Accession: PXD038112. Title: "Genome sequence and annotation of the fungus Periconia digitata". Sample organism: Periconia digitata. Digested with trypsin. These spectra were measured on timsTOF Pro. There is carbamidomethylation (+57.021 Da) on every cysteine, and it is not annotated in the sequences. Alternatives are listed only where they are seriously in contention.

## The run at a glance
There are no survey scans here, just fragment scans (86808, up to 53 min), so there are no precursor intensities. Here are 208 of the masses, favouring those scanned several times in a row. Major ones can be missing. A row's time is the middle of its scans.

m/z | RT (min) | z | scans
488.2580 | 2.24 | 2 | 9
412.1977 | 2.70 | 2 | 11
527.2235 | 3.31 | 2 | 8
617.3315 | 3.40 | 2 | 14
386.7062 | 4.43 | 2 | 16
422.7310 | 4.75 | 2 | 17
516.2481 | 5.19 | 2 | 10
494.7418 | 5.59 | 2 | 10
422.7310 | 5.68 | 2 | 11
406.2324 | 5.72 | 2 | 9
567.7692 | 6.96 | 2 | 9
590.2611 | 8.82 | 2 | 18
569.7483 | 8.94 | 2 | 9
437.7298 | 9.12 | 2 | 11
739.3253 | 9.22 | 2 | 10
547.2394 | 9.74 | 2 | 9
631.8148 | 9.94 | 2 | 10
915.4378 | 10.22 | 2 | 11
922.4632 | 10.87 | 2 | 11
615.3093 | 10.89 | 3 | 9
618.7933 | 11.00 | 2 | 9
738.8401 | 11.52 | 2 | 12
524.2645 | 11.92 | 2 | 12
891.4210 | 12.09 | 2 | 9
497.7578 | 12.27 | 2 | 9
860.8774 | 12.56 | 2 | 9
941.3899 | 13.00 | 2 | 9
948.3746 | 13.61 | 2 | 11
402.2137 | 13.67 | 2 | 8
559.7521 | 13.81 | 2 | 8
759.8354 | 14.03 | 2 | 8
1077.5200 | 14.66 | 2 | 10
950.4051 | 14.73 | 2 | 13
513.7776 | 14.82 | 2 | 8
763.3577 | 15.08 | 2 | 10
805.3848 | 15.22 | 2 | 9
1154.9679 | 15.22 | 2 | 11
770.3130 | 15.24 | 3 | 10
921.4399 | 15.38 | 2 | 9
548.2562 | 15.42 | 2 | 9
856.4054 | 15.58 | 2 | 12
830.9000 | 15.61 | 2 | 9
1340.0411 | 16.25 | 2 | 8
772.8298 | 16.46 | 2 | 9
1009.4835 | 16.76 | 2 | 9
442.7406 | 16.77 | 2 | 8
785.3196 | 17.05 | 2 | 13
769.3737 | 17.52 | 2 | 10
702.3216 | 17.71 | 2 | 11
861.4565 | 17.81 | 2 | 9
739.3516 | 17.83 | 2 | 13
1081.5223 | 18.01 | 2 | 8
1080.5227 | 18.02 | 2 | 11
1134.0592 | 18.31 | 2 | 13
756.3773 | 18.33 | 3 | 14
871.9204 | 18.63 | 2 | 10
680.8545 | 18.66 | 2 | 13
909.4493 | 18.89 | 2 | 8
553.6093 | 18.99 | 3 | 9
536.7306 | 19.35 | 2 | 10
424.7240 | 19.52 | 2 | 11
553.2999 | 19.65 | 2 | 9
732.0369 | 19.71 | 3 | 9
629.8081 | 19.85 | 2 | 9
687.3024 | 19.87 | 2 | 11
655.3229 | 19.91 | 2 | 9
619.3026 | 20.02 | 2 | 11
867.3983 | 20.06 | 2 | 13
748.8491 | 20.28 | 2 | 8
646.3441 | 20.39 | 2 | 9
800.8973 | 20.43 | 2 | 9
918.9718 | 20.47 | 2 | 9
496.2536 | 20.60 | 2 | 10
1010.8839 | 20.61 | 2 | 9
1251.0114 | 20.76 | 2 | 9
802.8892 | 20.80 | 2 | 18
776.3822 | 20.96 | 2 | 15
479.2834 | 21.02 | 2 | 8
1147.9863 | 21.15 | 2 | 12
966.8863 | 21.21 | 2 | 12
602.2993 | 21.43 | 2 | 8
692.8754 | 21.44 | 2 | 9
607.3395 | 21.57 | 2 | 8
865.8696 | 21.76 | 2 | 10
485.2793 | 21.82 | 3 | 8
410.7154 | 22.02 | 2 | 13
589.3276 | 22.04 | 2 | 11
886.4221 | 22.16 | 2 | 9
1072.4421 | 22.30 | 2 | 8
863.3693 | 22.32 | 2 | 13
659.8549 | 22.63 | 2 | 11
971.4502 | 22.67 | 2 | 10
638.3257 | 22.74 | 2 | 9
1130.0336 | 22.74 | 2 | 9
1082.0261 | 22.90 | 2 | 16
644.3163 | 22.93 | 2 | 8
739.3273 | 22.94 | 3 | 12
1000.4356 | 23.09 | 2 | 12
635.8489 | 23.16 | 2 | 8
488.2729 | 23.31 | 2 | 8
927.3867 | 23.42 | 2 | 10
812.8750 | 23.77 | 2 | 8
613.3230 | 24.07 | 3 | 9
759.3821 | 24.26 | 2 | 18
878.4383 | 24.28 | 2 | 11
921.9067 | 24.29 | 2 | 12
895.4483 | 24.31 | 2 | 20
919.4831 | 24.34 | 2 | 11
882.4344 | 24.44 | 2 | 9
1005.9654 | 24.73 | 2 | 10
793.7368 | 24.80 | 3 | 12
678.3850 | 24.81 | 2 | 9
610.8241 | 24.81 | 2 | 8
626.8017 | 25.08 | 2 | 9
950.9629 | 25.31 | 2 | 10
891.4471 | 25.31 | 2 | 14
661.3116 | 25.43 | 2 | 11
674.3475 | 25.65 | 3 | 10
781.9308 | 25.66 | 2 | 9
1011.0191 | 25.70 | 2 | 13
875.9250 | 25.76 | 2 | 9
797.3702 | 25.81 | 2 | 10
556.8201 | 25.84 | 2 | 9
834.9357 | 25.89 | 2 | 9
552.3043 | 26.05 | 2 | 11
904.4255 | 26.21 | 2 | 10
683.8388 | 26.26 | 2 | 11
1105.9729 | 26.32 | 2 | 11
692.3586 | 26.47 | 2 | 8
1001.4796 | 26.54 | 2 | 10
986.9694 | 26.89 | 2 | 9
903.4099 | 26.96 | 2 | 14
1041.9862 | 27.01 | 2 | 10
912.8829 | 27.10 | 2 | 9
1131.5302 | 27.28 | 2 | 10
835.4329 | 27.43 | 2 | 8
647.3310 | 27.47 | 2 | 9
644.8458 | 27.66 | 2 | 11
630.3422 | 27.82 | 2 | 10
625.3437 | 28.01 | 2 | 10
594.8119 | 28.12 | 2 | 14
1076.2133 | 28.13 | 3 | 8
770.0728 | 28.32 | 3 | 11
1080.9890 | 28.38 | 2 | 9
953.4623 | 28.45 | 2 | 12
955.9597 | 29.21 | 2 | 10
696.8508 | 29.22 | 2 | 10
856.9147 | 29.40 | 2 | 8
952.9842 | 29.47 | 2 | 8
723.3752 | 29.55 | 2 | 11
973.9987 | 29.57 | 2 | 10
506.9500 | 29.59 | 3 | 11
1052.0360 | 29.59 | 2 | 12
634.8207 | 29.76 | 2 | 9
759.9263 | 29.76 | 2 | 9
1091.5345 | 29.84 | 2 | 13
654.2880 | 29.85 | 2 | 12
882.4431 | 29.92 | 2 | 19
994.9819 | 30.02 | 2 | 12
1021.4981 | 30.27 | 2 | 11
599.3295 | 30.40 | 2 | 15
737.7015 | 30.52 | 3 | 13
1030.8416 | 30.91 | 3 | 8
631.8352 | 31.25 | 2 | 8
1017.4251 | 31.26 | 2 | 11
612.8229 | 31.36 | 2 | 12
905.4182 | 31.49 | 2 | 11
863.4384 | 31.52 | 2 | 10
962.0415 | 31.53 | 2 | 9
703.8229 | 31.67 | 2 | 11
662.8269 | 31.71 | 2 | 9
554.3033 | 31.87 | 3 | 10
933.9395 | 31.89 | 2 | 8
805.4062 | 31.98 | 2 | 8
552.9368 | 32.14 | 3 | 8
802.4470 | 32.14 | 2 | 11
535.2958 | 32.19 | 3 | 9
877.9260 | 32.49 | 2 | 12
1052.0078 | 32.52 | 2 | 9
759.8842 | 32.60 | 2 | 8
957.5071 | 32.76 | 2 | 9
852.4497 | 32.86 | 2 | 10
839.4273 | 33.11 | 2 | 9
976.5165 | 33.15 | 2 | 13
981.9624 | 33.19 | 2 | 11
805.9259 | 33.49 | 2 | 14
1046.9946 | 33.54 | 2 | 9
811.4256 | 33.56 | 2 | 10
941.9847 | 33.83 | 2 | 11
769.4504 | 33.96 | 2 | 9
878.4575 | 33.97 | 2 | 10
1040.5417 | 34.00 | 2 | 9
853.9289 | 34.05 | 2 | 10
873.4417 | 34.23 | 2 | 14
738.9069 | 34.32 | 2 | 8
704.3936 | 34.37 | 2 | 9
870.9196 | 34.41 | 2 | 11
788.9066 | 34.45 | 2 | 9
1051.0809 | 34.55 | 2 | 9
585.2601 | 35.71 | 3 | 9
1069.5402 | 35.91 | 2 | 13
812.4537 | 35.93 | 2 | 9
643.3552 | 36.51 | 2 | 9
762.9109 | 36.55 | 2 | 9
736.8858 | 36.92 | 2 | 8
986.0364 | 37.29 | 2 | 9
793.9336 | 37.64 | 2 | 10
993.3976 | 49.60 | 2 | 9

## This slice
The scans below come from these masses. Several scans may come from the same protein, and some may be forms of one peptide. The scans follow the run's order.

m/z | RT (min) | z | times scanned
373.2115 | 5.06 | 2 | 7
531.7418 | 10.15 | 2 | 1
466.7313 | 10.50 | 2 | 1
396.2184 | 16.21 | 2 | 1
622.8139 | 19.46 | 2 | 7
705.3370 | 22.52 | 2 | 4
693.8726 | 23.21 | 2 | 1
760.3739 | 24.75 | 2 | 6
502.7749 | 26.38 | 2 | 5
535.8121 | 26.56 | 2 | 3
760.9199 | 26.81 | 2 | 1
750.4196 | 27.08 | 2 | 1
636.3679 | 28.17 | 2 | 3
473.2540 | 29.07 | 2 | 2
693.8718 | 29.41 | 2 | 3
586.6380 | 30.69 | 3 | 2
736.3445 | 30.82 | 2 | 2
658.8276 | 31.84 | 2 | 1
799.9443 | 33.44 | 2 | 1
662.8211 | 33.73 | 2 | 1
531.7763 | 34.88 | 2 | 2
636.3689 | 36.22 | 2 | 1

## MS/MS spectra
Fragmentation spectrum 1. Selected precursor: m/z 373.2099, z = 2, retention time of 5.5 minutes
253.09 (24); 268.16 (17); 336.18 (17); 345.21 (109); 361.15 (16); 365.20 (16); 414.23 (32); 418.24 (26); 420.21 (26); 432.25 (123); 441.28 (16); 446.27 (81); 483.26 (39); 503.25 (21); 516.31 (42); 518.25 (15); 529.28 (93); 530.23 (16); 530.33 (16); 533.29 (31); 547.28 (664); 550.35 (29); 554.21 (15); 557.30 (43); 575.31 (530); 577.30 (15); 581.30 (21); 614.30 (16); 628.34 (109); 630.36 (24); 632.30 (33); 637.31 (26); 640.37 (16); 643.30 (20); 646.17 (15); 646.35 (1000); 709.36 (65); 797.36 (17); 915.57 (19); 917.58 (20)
Plausible peptides: no confident match

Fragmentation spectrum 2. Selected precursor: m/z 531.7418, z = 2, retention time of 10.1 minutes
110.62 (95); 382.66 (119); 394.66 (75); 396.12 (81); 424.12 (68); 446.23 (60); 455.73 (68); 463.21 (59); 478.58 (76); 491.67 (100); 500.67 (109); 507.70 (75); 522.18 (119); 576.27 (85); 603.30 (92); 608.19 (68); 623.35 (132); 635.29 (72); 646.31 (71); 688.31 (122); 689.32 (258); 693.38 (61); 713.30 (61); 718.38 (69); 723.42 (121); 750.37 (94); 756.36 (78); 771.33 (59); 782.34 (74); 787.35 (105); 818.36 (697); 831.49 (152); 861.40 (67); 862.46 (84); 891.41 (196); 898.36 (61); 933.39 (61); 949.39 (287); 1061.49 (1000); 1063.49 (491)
Plausible peptides:
* LMEENAEAR 95%
Assignments: 446.23 y4; 689.32 y6 +EN; 818.36 y7 +E; 949.39 y8 +M

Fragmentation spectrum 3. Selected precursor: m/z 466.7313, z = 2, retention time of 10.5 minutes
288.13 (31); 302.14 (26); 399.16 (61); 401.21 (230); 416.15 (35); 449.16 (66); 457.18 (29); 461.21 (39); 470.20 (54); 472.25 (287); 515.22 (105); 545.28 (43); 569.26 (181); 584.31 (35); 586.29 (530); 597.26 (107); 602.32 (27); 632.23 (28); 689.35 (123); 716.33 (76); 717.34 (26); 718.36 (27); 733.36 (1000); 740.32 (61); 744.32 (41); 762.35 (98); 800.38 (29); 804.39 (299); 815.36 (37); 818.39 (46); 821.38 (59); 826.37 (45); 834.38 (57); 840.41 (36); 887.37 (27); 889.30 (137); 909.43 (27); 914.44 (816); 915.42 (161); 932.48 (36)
Plausible peptides:
* QAFNAPER 99%
Assignments: 401.21 y3 +PER; 472.25 y4 +A; 586.29 y5 +N; 733.36 y6 +F; 804.39 y7 +A; 461.21 b4; 569.26 y5-NH3; 716.33 y6-NH3; 515.22 b5-NH3; 740.32 b7-H2O

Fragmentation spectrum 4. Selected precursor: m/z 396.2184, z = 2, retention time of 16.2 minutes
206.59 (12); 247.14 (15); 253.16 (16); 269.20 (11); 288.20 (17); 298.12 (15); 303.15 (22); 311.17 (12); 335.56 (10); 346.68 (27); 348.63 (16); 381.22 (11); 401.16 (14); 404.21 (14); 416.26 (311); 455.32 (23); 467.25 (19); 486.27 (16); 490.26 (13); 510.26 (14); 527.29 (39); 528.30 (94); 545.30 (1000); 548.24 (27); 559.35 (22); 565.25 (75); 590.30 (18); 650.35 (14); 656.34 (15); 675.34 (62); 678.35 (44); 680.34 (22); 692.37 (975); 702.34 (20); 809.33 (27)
Plausible peptides:
* VFEGALR 98%
Assignments: 288.20 y2 +LR; 416.26 y4 +GA; 545.30 y5 +E; 692.37 y6 +F; 346.68 y6²⁺; 247.14 b2 +VF; 527.29 y5-H2O; 675.34 y6-NH3

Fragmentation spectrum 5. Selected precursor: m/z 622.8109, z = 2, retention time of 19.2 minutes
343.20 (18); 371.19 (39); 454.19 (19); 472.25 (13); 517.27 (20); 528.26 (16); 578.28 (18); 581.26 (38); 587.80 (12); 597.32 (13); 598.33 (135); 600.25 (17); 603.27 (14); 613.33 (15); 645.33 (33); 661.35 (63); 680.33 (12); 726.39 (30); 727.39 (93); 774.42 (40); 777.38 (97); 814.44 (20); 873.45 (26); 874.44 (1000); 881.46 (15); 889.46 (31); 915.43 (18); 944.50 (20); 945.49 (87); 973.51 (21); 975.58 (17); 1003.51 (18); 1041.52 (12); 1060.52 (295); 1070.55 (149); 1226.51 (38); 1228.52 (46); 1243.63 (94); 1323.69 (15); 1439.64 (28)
Plausible peptides:
* SSPVPPVGYADR 99%
Assignments: 581.26 y5; 680.33 y6 +V; 777.38 y7 +P; 874.44 y8 +P; 973.51 y9 +V; 1070.55 y10 +P; 371.19 b4; 343.20 a4; 603.27 PVGYAD internal

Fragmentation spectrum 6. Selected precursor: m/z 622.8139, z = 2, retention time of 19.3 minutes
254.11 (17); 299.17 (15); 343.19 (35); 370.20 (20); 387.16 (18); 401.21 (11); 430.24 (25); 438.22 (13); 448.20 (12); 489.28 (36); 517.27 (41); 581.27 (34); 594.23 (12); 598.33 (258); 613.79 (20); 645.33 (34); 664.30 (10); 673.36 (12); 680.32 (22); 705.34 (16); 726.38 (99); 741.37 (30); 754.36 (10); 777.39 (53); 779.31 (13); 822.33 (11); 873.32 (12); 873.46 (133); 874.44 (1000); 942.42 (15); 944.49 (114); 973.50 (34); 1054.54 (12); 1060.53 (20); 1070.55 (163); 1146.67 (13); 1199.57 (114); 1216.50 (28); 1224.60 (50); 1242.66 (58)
Same precursor as scan 5 and at about the same time. The peaks in common include scan 5's y5, y6, y7, y8, y9 and y10.
Plausible peptides:
* SSPVPPVGYADR 90%
Assignments: 581.27 y5; 680.32 y6 +V; 777.39 y7 +P; 874.44 y8 +P; 973.50 y9 +V; 1070.55 y10 +P; 254.11 b3-H2O
Likely also present: GLQAFQPAPASR, charge 2, m/z 621.83; its peaks: 299.17 b3; 430.24 y4; 517.27 b5; 598.33 y6; 645.33 b6; 726.38 y7; 873.46 y8; 944.49 y9

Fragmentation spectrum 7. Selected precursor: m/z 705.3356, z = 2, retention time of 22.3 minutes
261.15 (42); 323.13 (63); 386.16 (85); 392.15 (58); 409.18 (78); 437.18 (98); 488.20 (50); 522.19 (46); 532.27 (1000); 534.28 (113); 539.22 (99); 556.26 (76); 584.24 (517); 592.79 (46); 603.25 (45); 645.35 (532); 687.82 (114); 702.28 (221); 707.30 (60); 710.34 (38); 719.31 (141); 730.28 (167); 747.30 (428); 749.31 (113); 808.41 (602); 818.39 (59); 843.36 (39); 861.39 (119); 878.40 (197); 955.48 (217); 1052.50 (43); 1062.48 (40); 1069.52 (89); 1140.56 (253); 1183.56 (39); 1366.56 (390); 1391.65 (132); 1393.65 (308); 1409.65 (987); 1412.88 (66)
Plausible peptides:
* EPNNFYLPSSNK 99%
Assignments: 261.15 y2 +NK; 532.27 y5 +PSS; 645.35 y6 +L; 808.41 y7 +Y; 955.48 y8 +F; 1069.52 y9 +N; 1183.56 y10 +N; 878.40 b7; 1062.48 b9 +PS; 1052.50 y9-NH3; 323.13 b3-H2O; 437.18 b4-H2O; 584.24 b5-H2O; 747.30 b6-H2O; 1409.65 precursor; 386.16 PSSN internal; 539.22 NNFY internal

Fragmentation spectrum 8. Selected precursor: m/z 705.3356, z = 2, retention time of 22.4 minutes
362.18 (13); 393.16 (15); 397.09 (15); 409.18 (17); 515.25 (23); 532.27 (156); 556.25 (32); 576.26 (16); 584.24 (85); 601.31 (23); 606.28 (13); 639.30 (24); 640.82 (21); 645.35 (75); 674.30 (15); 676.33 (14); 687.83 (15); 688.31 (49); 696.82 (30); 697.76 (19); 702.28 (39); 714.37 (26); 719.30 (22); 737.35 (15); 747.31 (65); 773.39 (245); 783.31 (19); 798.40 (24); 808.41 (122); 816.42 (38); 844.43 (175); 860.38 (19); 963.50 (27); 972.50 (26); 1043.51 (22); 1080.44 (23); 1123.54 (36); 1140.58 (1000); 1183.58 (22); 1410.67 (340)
The same precursor as scan 7 and at about the same time. The peaks in common include scan 7's y5, y6, y7 and y10.
Plausible peptides:
* EPNNFYLPSSNK 90%
Assignments: 532.27 y5; 645.35 y6 +L; 808.41 y7 +Y; 1183.58 y10 +NNF; 640.82 y11²⁺ +P; 515.25 y5-NH3; 584.24 b5-H2O; 747.31 b6-H2O; 860.38 b7-H2O; 696.82 precursor-NH3²⁺

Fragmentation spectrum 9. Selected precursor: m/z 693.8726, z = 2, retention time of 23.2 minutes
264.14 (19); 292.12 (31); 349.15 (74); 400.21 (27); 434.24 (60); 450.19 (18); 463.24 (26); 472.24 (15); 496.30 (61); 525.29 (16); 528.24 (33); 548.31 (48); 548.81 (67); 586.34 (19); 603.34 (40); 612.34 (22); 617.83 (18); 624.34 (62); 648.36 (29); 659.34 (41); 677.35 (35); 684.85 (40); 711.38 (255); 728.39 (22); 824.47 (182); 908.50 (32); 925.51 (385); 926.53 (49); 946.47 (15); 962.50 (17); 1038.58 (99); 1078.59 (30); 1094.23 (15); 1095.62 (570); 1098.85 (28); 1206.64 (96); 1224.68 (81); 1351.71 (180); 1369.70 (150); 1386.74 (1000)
Plausible peptides:
* YQGLTLSQALHR 99%
Assignments: 496.30 y4; 711.38 y6 +SQ; 824.47 y7 +L; 925.51 y8 +T; 1095.62 y10 +GL; 548.31 y10²⁺; 612.34 y11²⁺ +Q; 292.12 b2 +YQ; 349.15 b3 +G; 1078.59 y10-NH3; 1206.64 y11-NH3; 603.34 y11-H2O²⁺; 659.34 b6-NH3; 264.14 a2; 1386.74 precursor; 400.21 QGLT internal

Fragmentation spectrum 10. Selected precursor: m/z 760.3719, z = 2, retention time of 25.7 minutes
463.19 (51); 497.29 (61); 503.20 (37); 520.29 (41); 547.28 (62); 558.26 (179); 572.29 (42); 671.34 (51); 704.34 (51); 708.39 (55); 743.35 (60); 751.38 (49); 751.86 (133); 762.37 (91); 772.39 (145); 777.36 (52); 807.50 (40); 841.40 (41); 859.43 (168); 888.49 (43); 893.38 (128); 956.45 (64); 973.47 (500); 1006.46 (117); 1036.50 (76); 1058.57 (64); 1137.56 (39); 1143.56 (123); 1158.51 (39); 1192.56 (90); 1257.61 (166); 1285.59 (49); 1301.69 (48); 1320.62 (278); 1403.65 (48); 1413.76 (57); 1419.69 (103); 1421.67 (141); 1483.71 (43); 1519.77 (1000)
Plausible peptides:
* VYNGINSTIGYYR 99%
Assignments: 558.26 y4; 671.34 y5 +I; 772.39 y6 +T; 859.43 y7 +S; 973.47 y8 +N; 1143.56 y10 +GI; 572.29 y10²⁺; 1257.61 y11 +N; 547.28 b5; 956.45 y8-NH3; 1403.65 y12-NH3; 751.38 precursor-H2O²⁺; 751.86 precursor-NH3²⁺

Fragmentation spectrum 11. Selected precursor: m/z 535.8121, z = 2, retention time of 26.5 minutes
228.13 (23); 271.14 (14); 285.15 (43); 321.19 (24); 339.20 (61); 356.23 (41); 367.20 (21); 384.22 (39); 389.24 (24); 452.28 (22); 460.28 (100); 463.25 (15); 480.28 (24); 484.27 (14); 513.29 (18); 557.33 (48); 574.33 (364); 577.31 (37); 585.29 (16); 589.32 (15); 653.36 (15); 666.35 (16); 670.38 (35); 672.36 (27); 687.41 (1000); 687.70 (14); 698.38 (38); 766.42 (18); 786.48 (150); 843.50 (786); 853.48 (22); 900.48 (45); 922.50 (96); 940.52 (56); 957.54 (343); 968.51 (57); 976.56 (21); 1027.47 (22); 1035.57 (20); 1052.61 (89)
Plausible peptides:
* LNGVLNAITR 99%
Assignments: 389.24 y3 +ITR; 460.28 y4 +A; 574.33 y5 +N; 687.41 y6 +L; 786.48 y7 +V; 843.50 y8 +G; 957.54 y9 +N; 228.13 b2 +LN; 285.15 b3 +G; 384.22 b4 +V; 670.38 y6-NH3; 940.52 y9-NH3; 367.20 b4-NH3; 480.28 b5-NH3; 356.23 a4; 271.14 NGV internal

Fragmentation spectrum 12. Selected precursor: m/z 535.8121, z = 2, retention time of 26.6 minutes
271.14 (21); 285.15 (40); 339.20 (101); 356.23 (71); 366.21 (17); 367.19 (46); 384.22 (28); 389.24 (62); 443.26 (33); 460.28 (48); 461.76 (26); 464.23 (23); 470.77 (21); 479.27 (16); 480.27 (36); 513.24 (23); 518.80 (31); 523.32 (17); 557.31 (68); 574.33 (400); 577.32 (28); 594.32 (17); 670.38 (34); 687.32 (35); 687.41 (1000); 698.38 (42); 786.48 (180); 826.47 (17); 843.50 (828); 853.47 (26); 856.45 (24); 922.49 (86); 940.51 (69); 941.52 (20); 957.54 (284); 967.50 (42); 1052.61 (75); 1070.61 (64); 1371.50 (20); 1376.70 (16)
The same precursor as scan 11 and at about the same time. The peaks in common include that scan's b4, y3, y4, y5, y6, y7, y8 and y9.
Plausible peptides:
* LNGVLNAITR 99%
Assignments: 389.24 y3 +ITR; 460.28 y4 +A; 574.33 y5 +N; 687.41 y6 +L; 786.48 y7 +V; 843.50 y8 +G; 957.54 y9 +N; 479.27 y9²⁺; 285.15 b3 +LNG; 384.22 b4 +V; 443.26 y4-NH3; 557.31 y5-NH3; 670.38 y6-NH3; 826.47 y8-NH3; 940.51 y9-NH3; 470.77 y9-NH3²⁺; 366.21 b4-H2O; 367.19 b4-NH3; 480.27 b5-NH3; 594.32 b6-NH3; 356.23 a4; 1070.61 precursor; 271.14 NGV internal

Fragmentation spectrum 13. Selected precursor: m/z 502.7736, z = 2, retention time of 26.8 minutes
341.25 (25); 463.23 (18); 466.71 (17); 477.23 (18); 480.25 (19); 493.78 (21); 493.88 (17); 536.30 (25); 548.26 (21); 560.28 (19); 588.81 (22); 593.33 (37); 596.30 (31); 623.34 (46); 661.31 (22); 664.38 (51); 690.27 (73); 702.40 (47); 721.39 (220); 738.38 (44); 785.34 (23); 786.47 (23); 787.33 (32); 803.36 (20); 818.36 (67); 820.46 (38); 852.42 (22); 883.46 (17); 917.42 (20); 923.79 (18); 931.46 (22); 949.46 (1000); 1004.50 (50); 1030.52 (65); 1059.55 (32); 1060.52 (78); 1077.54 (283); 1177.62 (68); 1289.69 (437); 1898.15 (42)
Plausible peptides:
* SPVGAIFGTR 90%
Assignments: 480.25 y4; 593.33 y5 +I; 664.38 y6 +A; 721.39 y7 +G; 820.46 y8 +V; 463.23 y4-NH3

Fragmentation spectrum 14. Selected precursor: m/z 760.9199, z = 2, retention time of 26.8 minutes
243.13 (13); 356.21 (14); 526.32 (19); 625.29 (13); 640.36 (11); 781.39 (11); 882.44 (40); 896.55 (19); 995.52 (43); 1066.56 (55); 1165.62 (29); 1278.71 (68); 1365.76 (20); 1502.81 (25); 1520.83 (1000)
Plausible peptides:
* LELVAITRPEGSVH 99%
Assignments: 625.29 y6; 781.39 y7 +R; 882.44 y8 +T; 995.52 y9 +I; 1066.56 y10 +A; 1165.62 y11 +V; 1278.71 y12 +L; 356.21 b3 +LEL; 526.32 b5 +VA; 896.55 b8 +ITR; 1365.76 b13; 1520.83 precursor

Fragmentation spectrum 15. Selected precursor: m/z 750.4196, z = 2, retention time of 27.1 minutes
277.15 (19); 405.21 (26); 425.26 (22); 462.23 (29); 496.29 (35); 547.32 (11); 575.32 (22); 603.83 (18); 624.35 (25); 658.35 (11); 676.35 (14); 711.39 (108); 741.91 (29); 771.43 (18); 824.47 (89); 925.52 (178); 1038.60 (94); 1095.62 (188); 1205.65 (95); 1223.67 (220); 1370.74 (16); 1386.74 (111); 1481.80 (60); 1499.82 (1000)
Against scan 9, this peptide measures about 113.09 Da heavier. The peaks in common include that scan's y4, y6, y7, y8 and y10. Moved by the same mass: that scan's b3 to 462.23 (b4 here).
Plausible peptides:
* LYQGLTLSQALHR 99%
Assignments: 425.26 y3 +LHR; 496.29 y4 +A; 624.35 y5 +Q; 711.39 y6 +S; 824.47 y7 +L; 925.52 y8 +T; 1038.60 y9 +L; 1095.62 y10 +G; 1223.67 y11 +Q; 1386.74 y12 +Y; 277.15 b2 +LY; 405.21 b3 +Q; 462.23 b4 +G; 575.32 b5 +L; 676.35 b6 +T; 1205.65 y11-H2O; 603.83 y11-NH3²⁺; 658.35 b6-H2O; 771.43 b7-H2O; 741.91 precursor-NH3²⁺; 1499.82 precursor

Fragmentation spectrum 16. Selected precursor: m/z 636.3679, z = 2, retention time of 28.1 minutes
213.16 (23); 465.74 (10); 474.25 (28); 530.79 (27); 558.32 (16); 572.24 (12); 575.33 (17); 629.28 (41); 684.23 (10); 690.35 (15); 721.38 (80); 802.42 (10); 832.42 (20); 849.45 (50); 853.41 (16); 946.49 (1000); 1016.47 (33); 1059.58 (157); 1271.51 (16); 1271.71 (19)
Plausible peptides:
* LVLTGVTLWGGR 35%
* another sequence or form 65%
Assignments: 946.49 y9; 1059.58 y10 +L; 213.16 b2 +LV

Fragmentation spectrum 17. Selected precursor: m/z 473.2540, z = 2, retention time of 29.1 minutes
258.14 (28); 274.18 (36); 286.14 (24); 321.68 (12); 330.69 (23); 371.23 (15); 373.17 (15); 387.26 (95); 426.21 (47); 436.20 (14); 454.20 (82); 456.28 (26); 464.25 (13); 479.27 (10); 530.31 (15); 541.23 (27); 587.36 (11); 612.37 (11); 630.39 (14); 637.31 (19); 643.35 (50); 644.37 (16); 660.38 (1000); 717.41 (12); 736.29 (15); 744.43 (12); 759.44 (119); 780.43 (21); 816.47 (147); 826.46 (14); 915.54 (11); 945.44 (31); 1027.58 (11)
Plausible peptides:
* EGVWSIVR 90%
Assignments: 274.18 y2 +VR; 387.26 y3 +I; 660.38 y5 +WS; 330.69 y5²⁺; 759.44 y6 +V; 816.47 y7 +G; 286.14 b3 +EGV; 456.28 y4-H2O; 643.35 y5-NH3; 321.68 y5-H2O²⁺; 371.23 y6-H2O²⁺; 454.20 b4-H2O; 541.23 b5-H2O; 258.14 a3; 464.25 precursor-H2O²⁺

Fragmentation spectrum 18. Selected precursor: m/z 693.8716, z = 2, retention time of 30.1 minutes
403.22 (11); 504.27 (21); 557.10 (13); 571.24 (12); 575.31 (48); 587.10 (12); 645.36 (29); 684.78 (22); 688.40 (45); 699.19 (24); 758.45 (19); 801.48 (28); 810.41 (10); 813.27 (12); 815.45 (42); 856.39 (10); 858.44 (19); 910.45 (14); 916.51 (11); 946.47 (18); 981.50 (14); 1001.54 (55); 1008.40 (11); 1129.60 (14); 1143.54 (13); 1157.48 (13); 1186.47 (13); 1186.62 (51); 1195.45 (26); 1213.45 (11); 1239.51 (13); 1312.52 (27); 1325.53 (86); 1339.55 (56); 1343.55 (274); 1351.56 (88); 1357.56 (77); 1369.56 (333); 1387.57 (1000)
Plausible peptides:
* TVGGAWGLAEGLQK 90%
Assignments: 645.36 y6; 758.45 y7 +L; 815.45 y8 +G; 1001.54 y9 +W; 1129.60 y11 +GA; 1186.62 y12 +G; 981.50 b11-H2O

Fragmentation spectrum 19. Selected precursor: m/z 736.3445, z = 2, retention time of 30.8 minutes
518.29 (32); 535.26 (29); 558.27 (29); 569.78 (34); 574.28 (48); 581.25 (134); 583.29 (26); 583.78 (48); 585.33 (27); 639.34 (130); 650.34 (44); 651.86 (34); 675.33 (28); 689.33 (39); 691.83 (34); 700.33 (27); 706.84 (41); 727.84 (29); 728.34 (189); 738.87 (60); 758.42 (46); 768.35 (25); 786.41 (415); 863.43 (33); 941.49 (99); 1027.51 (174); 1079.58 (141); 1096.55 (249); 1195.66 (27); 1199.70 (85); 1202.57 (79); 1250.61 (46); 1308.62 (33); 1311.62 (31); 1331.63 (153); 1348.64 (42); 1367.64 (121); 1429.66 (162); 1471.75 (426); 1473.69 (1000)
Plausible peptides: no peptide assigned

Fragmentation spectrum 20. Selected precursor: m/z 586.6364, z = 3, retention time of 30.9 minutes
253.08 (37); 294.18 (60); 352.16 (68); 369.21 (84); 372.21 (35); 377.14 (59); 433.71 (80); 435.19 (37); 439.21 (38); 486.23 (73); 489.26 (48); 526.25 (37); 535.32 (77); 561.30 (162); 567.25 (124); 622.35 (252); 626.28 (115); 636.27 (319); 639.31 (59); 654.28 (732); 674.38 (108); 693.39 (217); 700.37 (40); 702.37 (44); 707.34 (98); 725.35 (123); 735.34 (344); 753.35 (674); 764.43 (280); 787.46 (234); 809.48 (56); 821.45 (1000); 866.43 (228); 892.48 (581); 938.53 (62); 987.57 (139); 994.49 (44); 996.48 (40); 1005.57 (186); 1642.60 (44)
Plausible peptides:
* HDVTNSVLAGAASGAIFK 99%
Assignments: 294.18 y2 +FK; 535.32 y5 +GAI; 622.35 y6 +S; 693.39 y7 +A; 764.43 y8 +A; 821.45 y9 +G; 892.48 y10 +A; 1005.57 y11 +L; 352.16 b3 +HDV; 567.25 b5 +TN; 654.28 b6 +S; 753.35 b7 +V; 866.43 b8 +L; 433.71 b8²⁺; 994.49 b10 +AG; 987.57 y11-H2O; 435.19 b4-H2O; 636.27 b6-H2O; 735.34 b7-H2O; 626.28 a6; 725.35 a7

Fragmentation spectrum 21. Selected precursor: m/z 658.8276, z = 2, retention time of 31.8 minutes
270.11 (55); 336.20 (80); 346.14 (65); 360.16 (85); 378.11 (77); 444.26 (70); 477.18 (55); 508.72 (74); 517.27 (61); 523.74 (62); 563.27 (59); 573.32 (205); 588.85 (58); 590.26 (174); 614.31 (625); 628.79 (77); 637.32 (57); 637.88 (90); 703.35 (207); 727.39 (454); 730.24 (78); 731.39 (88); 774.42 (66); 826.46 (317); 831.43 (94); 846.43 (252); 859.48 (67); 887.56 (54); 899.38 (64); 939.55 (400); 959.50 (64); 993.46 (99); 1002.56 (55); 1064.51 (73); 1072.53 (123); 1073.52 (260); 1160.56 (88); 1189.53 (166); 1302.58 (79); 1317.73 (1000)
Plausible peptides:
* IMDMVLPTPGDK 90%
Assignments: 614.31 y6; 727.39 y7 +L; 826.46 y8 +V; 1072.53 y10 +DM; 360.16 b3 +IMD; 703.35 b6 +MVL; 346.14 DMV internal; 378.11 MDM internal; 477.18 MDMV internal

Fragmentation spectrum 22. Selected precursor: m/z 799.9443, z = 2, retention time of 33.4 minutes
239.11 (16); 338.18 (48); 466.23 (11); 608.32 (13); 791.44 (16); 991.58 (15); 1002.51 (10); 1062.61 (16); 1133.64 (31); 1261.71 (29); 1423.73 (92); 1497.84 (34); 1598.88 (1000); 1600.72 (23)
Plausible peptides:
* THVQAASLFDVGILK 90%
Assignments: 991.58 y9; 1062.61 y10 +A; 1133.64 y11 +A; 1261.71 y12 +Q; 1497.84 y14 +HV; 239.11 b2 +TH; 338.18 b3 +V; 466.23 b4 +Q; 608.32 b6 +AA; 791.44 precursor-NH3²⁺; 1598.88 precursor

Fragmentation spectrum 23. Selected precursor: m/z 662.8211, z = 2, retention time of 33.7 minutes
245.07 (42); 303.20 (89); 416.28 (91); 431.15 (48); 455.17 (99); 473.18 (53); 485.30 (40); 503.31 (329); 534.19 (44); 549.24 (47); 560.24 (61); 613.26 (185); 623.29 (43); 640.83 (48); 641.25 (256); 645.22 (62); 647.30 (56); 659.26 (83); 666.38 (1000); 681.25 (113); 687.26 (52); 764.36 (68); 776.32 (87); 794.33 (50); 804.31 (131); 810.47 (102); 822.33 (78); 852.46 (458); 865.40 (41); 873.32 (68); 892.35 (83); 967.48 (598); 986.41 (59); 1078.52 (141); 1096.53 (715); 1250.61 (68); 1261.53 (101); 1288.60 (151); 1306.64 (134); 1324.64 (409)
Plausible peptides:
* EVEDWYSLVGK 99%
Assignments: 303.20 y3 +VGK; 416.28 y4 +L; 503.31 y5 +S; 666.38 y6 +Y; 852.46 y7 +W; 967.48 y8 +D; 1096.53 y9 +E; 473.18 b4; 659.26 b5 +W; 822.33 b6 +Y; 485.30 y5-H2O; 1078.52 y9-H2O; 455.17 b4-H2O; 641.25 b5-H2O; 804.31 b6-H2O; 794.33 a6; 1324.64 precursor

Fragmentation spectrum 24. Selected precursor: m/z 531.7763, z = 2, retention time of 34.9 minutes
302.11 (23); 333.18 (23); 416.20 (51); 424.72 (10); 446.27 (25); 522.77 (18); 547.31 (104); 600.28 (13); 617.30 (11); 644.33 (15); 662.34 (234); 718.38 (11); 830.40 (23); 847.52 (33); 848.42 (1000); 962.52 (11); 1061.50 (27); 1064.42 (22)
Plausible peptides:
* TIWDTLTGR 99%
Assignments: 333.18 y3 +TGR; 446.27 y4 +L; 547.31 y5 +T; 662.34 y6 +D; 848.42 y7 +W; 424.72 y7²⁺; 617.30 b5; 644.33 y6-H2O; 830.40 y7-H2O; 416.20 y7-NH3²⁺; 522.77 precursor-H2O²⁺; 302.11 WD internal

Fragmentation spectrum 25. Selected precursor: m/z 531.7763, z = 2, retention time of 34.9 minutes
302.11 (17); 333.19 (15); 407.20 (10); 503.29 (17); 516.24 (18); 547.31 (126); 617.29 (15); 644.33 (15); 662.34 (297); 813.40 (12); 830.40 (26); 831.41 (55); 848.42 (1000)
Same precursor as scan 24 and at about the same time. Shared peaks include that scan's b5, y3, y5, y6 and y7.
Plausible peptides:
* TIWDTLTGR 99%
Assignments: 333.19 y3 +TGR; 547.31 y5 +TL; 662.34 y6 +D; 848.42 y7 +W; 516.24 b4; 617.29 b5 +T; 644.33 y6-H2O; 830.40 y7-H2O; 302.11 WD internal

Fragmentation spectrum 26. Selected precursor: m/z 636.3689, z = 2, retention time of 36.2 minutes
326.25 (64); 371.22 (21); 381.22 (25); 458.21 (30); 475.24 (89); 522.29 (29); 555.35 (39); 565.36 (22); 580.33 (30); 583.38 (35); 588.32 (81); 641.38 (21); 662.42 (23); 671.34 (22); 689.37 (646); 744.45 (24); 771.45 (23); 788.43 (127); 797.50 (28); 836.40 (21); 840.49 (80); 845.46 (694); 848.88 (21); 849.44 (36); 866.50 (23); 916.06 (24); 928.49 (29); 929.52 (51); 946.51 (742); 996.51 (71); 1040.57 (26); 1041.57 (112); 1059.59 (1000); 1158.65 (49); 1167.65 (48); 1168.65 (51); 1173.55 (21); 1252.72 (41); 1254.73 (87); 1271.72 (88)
Plausible peptides:
* LVLTGVTLWGGR 99%
Assignments: 475.24 y4; 588.32 y5 +L; 689.37 y6 +T; 788.43 y7 +V; 845.46 y8 +G; 946.51 y9 +T; 1059.59 y10 +L; 1158.65 y11 +V; 326.25 b3 +LVL; 583.38 b6 +TGV; 797.50 b8 +TL; 458.21 y4-NH3; 928.49 y9-H2O; 1041.57 y10-H2O; 565.36 b6-H2O; 371.22 VLTG internal

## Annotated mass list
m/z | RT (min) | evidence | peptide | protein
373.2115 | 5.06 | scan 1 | not assigned | -
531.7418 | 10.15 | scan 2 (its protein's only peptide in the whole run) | LMEENAEAR | Charged multivesicular body protein 6 (A0A9W4U2B2) (rests on one peptide)
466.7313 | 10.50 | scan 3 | QAFNAPER | O-methyltransferase C-terminal domain-containing protein (A0A9W4UBK7)
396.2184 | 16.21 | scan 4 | VFEGALR | O-methyltransferase C-terminal domain-containing protein (A0A9W4UBK7)
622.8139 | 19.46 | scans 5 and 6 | SSPVPPVGYADR | DUF1295-domain-containing protein (A0A9W4U3P1)
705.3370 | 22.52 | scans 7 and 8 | EPNNFYLPSSNK | DUF1295-domain-containing protein (A0A9W4U3P1)
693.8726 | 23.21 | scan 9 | YQGLTLSQALHR | DUF1295-domain-containing protein (A0A9W4U3P1)
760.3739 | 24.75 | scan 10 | VYNGINSTIGYYR | Mitochondrial import inner membrane translocase subunit TIM23 (A0A9W4ULF1)
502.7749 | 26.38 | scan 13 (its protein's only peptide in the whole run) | SPVGAIFGTR | O-acyltransferase (A0A9W4UGT8) (rests on one peptide)
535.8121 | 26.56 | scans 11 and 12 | LNGVLNAITR | Mitochondrial import inner membrane translocase subunit TIM23 (A0A9W4ULF1)
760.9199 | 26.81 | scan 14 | LELVAITRPEGSVH | O-methyltransferase C-terminal domain-containing protein (A0A9W4UBK7)
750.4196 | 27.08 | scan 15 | LYQGLTLSQALHR | DUF1295-domain-containing protein (A0A9W4U3P1)
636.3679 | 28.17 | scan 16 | LVLTGVTLWGGR (only a guess) | DUF1295-domain-containing protein (A0A9W4U3P1), if the peptide is right
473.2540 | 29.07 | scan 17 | EGVWSIVR | DUF1295-domain-containing protein (A0A9W4U3P1)
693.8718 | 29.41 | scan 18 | TVGGAWGLAEGLQK | Mitochondrial import inner membrane translocase subunit TIM23 (A0A9W4ULF1)
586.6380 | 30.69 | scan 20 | HDVTNSVLAGAASGAIFK | Mitochondrial import inner membrane translocase subunit TIM23 (A0A9W4ULF1)
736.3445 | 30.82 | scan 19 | not assigned | -
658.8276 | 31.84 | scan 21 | IMDMVLPTPGDK | O-methyltransferase C-terminal domain-containing protein (A0A9W4UBK7)
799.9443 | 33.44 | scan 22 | THVQAASLFDVGILK | DUF1295-domain-containing protein (A0A9W4U3P1)
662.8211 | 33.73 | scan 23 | EVEDWYSLVGK | O-methyltransferase C-terminal domain-containing protein (A0A9W4UBK7)
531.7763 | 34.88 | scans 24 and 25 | TIWDTLTGR | Mitochondrial import inner membrane translocase subunit TIM23 (A0A9W4ULF1)
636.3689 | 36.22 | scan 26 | LVLTGVTLWGGR | DUF1295-domain-containing protein (A0A9W4U3P1)

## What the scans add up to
- Scans 3, 4, 14, 21 and 23: 5 peptides of O-methyltransferase C-terminal domain-containing protein (PDIGIT_LOCUS4774, A0A9W4UBK7). These scans cover residues 312-323, 325-331, 339-357 and 362-375 of its 384 residues.
- Scans 5, 6, 7, 8, 9, 15, 17, 22 and 26: 7 peptides of DUF1295-domain-containing protein (PDIGIT_LOCUS117, A0A9W4U3P1). These scans cover residues 21-44, 49-63, 114-126, 133-144 and 249-256 of its 366 residues. Scan 16 may belong here too.
- Scans 10, 11, 12, 18, 20, 24 and 25: 5 peptides of Mitochondrial import inner membrane translocase subunit TIM23 (PDIGIT_LOCUS10276, A0A9W4ULF1). These scans cover residues 2-10, 105-118, 129-138, 153-165 and 168-185 of its 219 residues.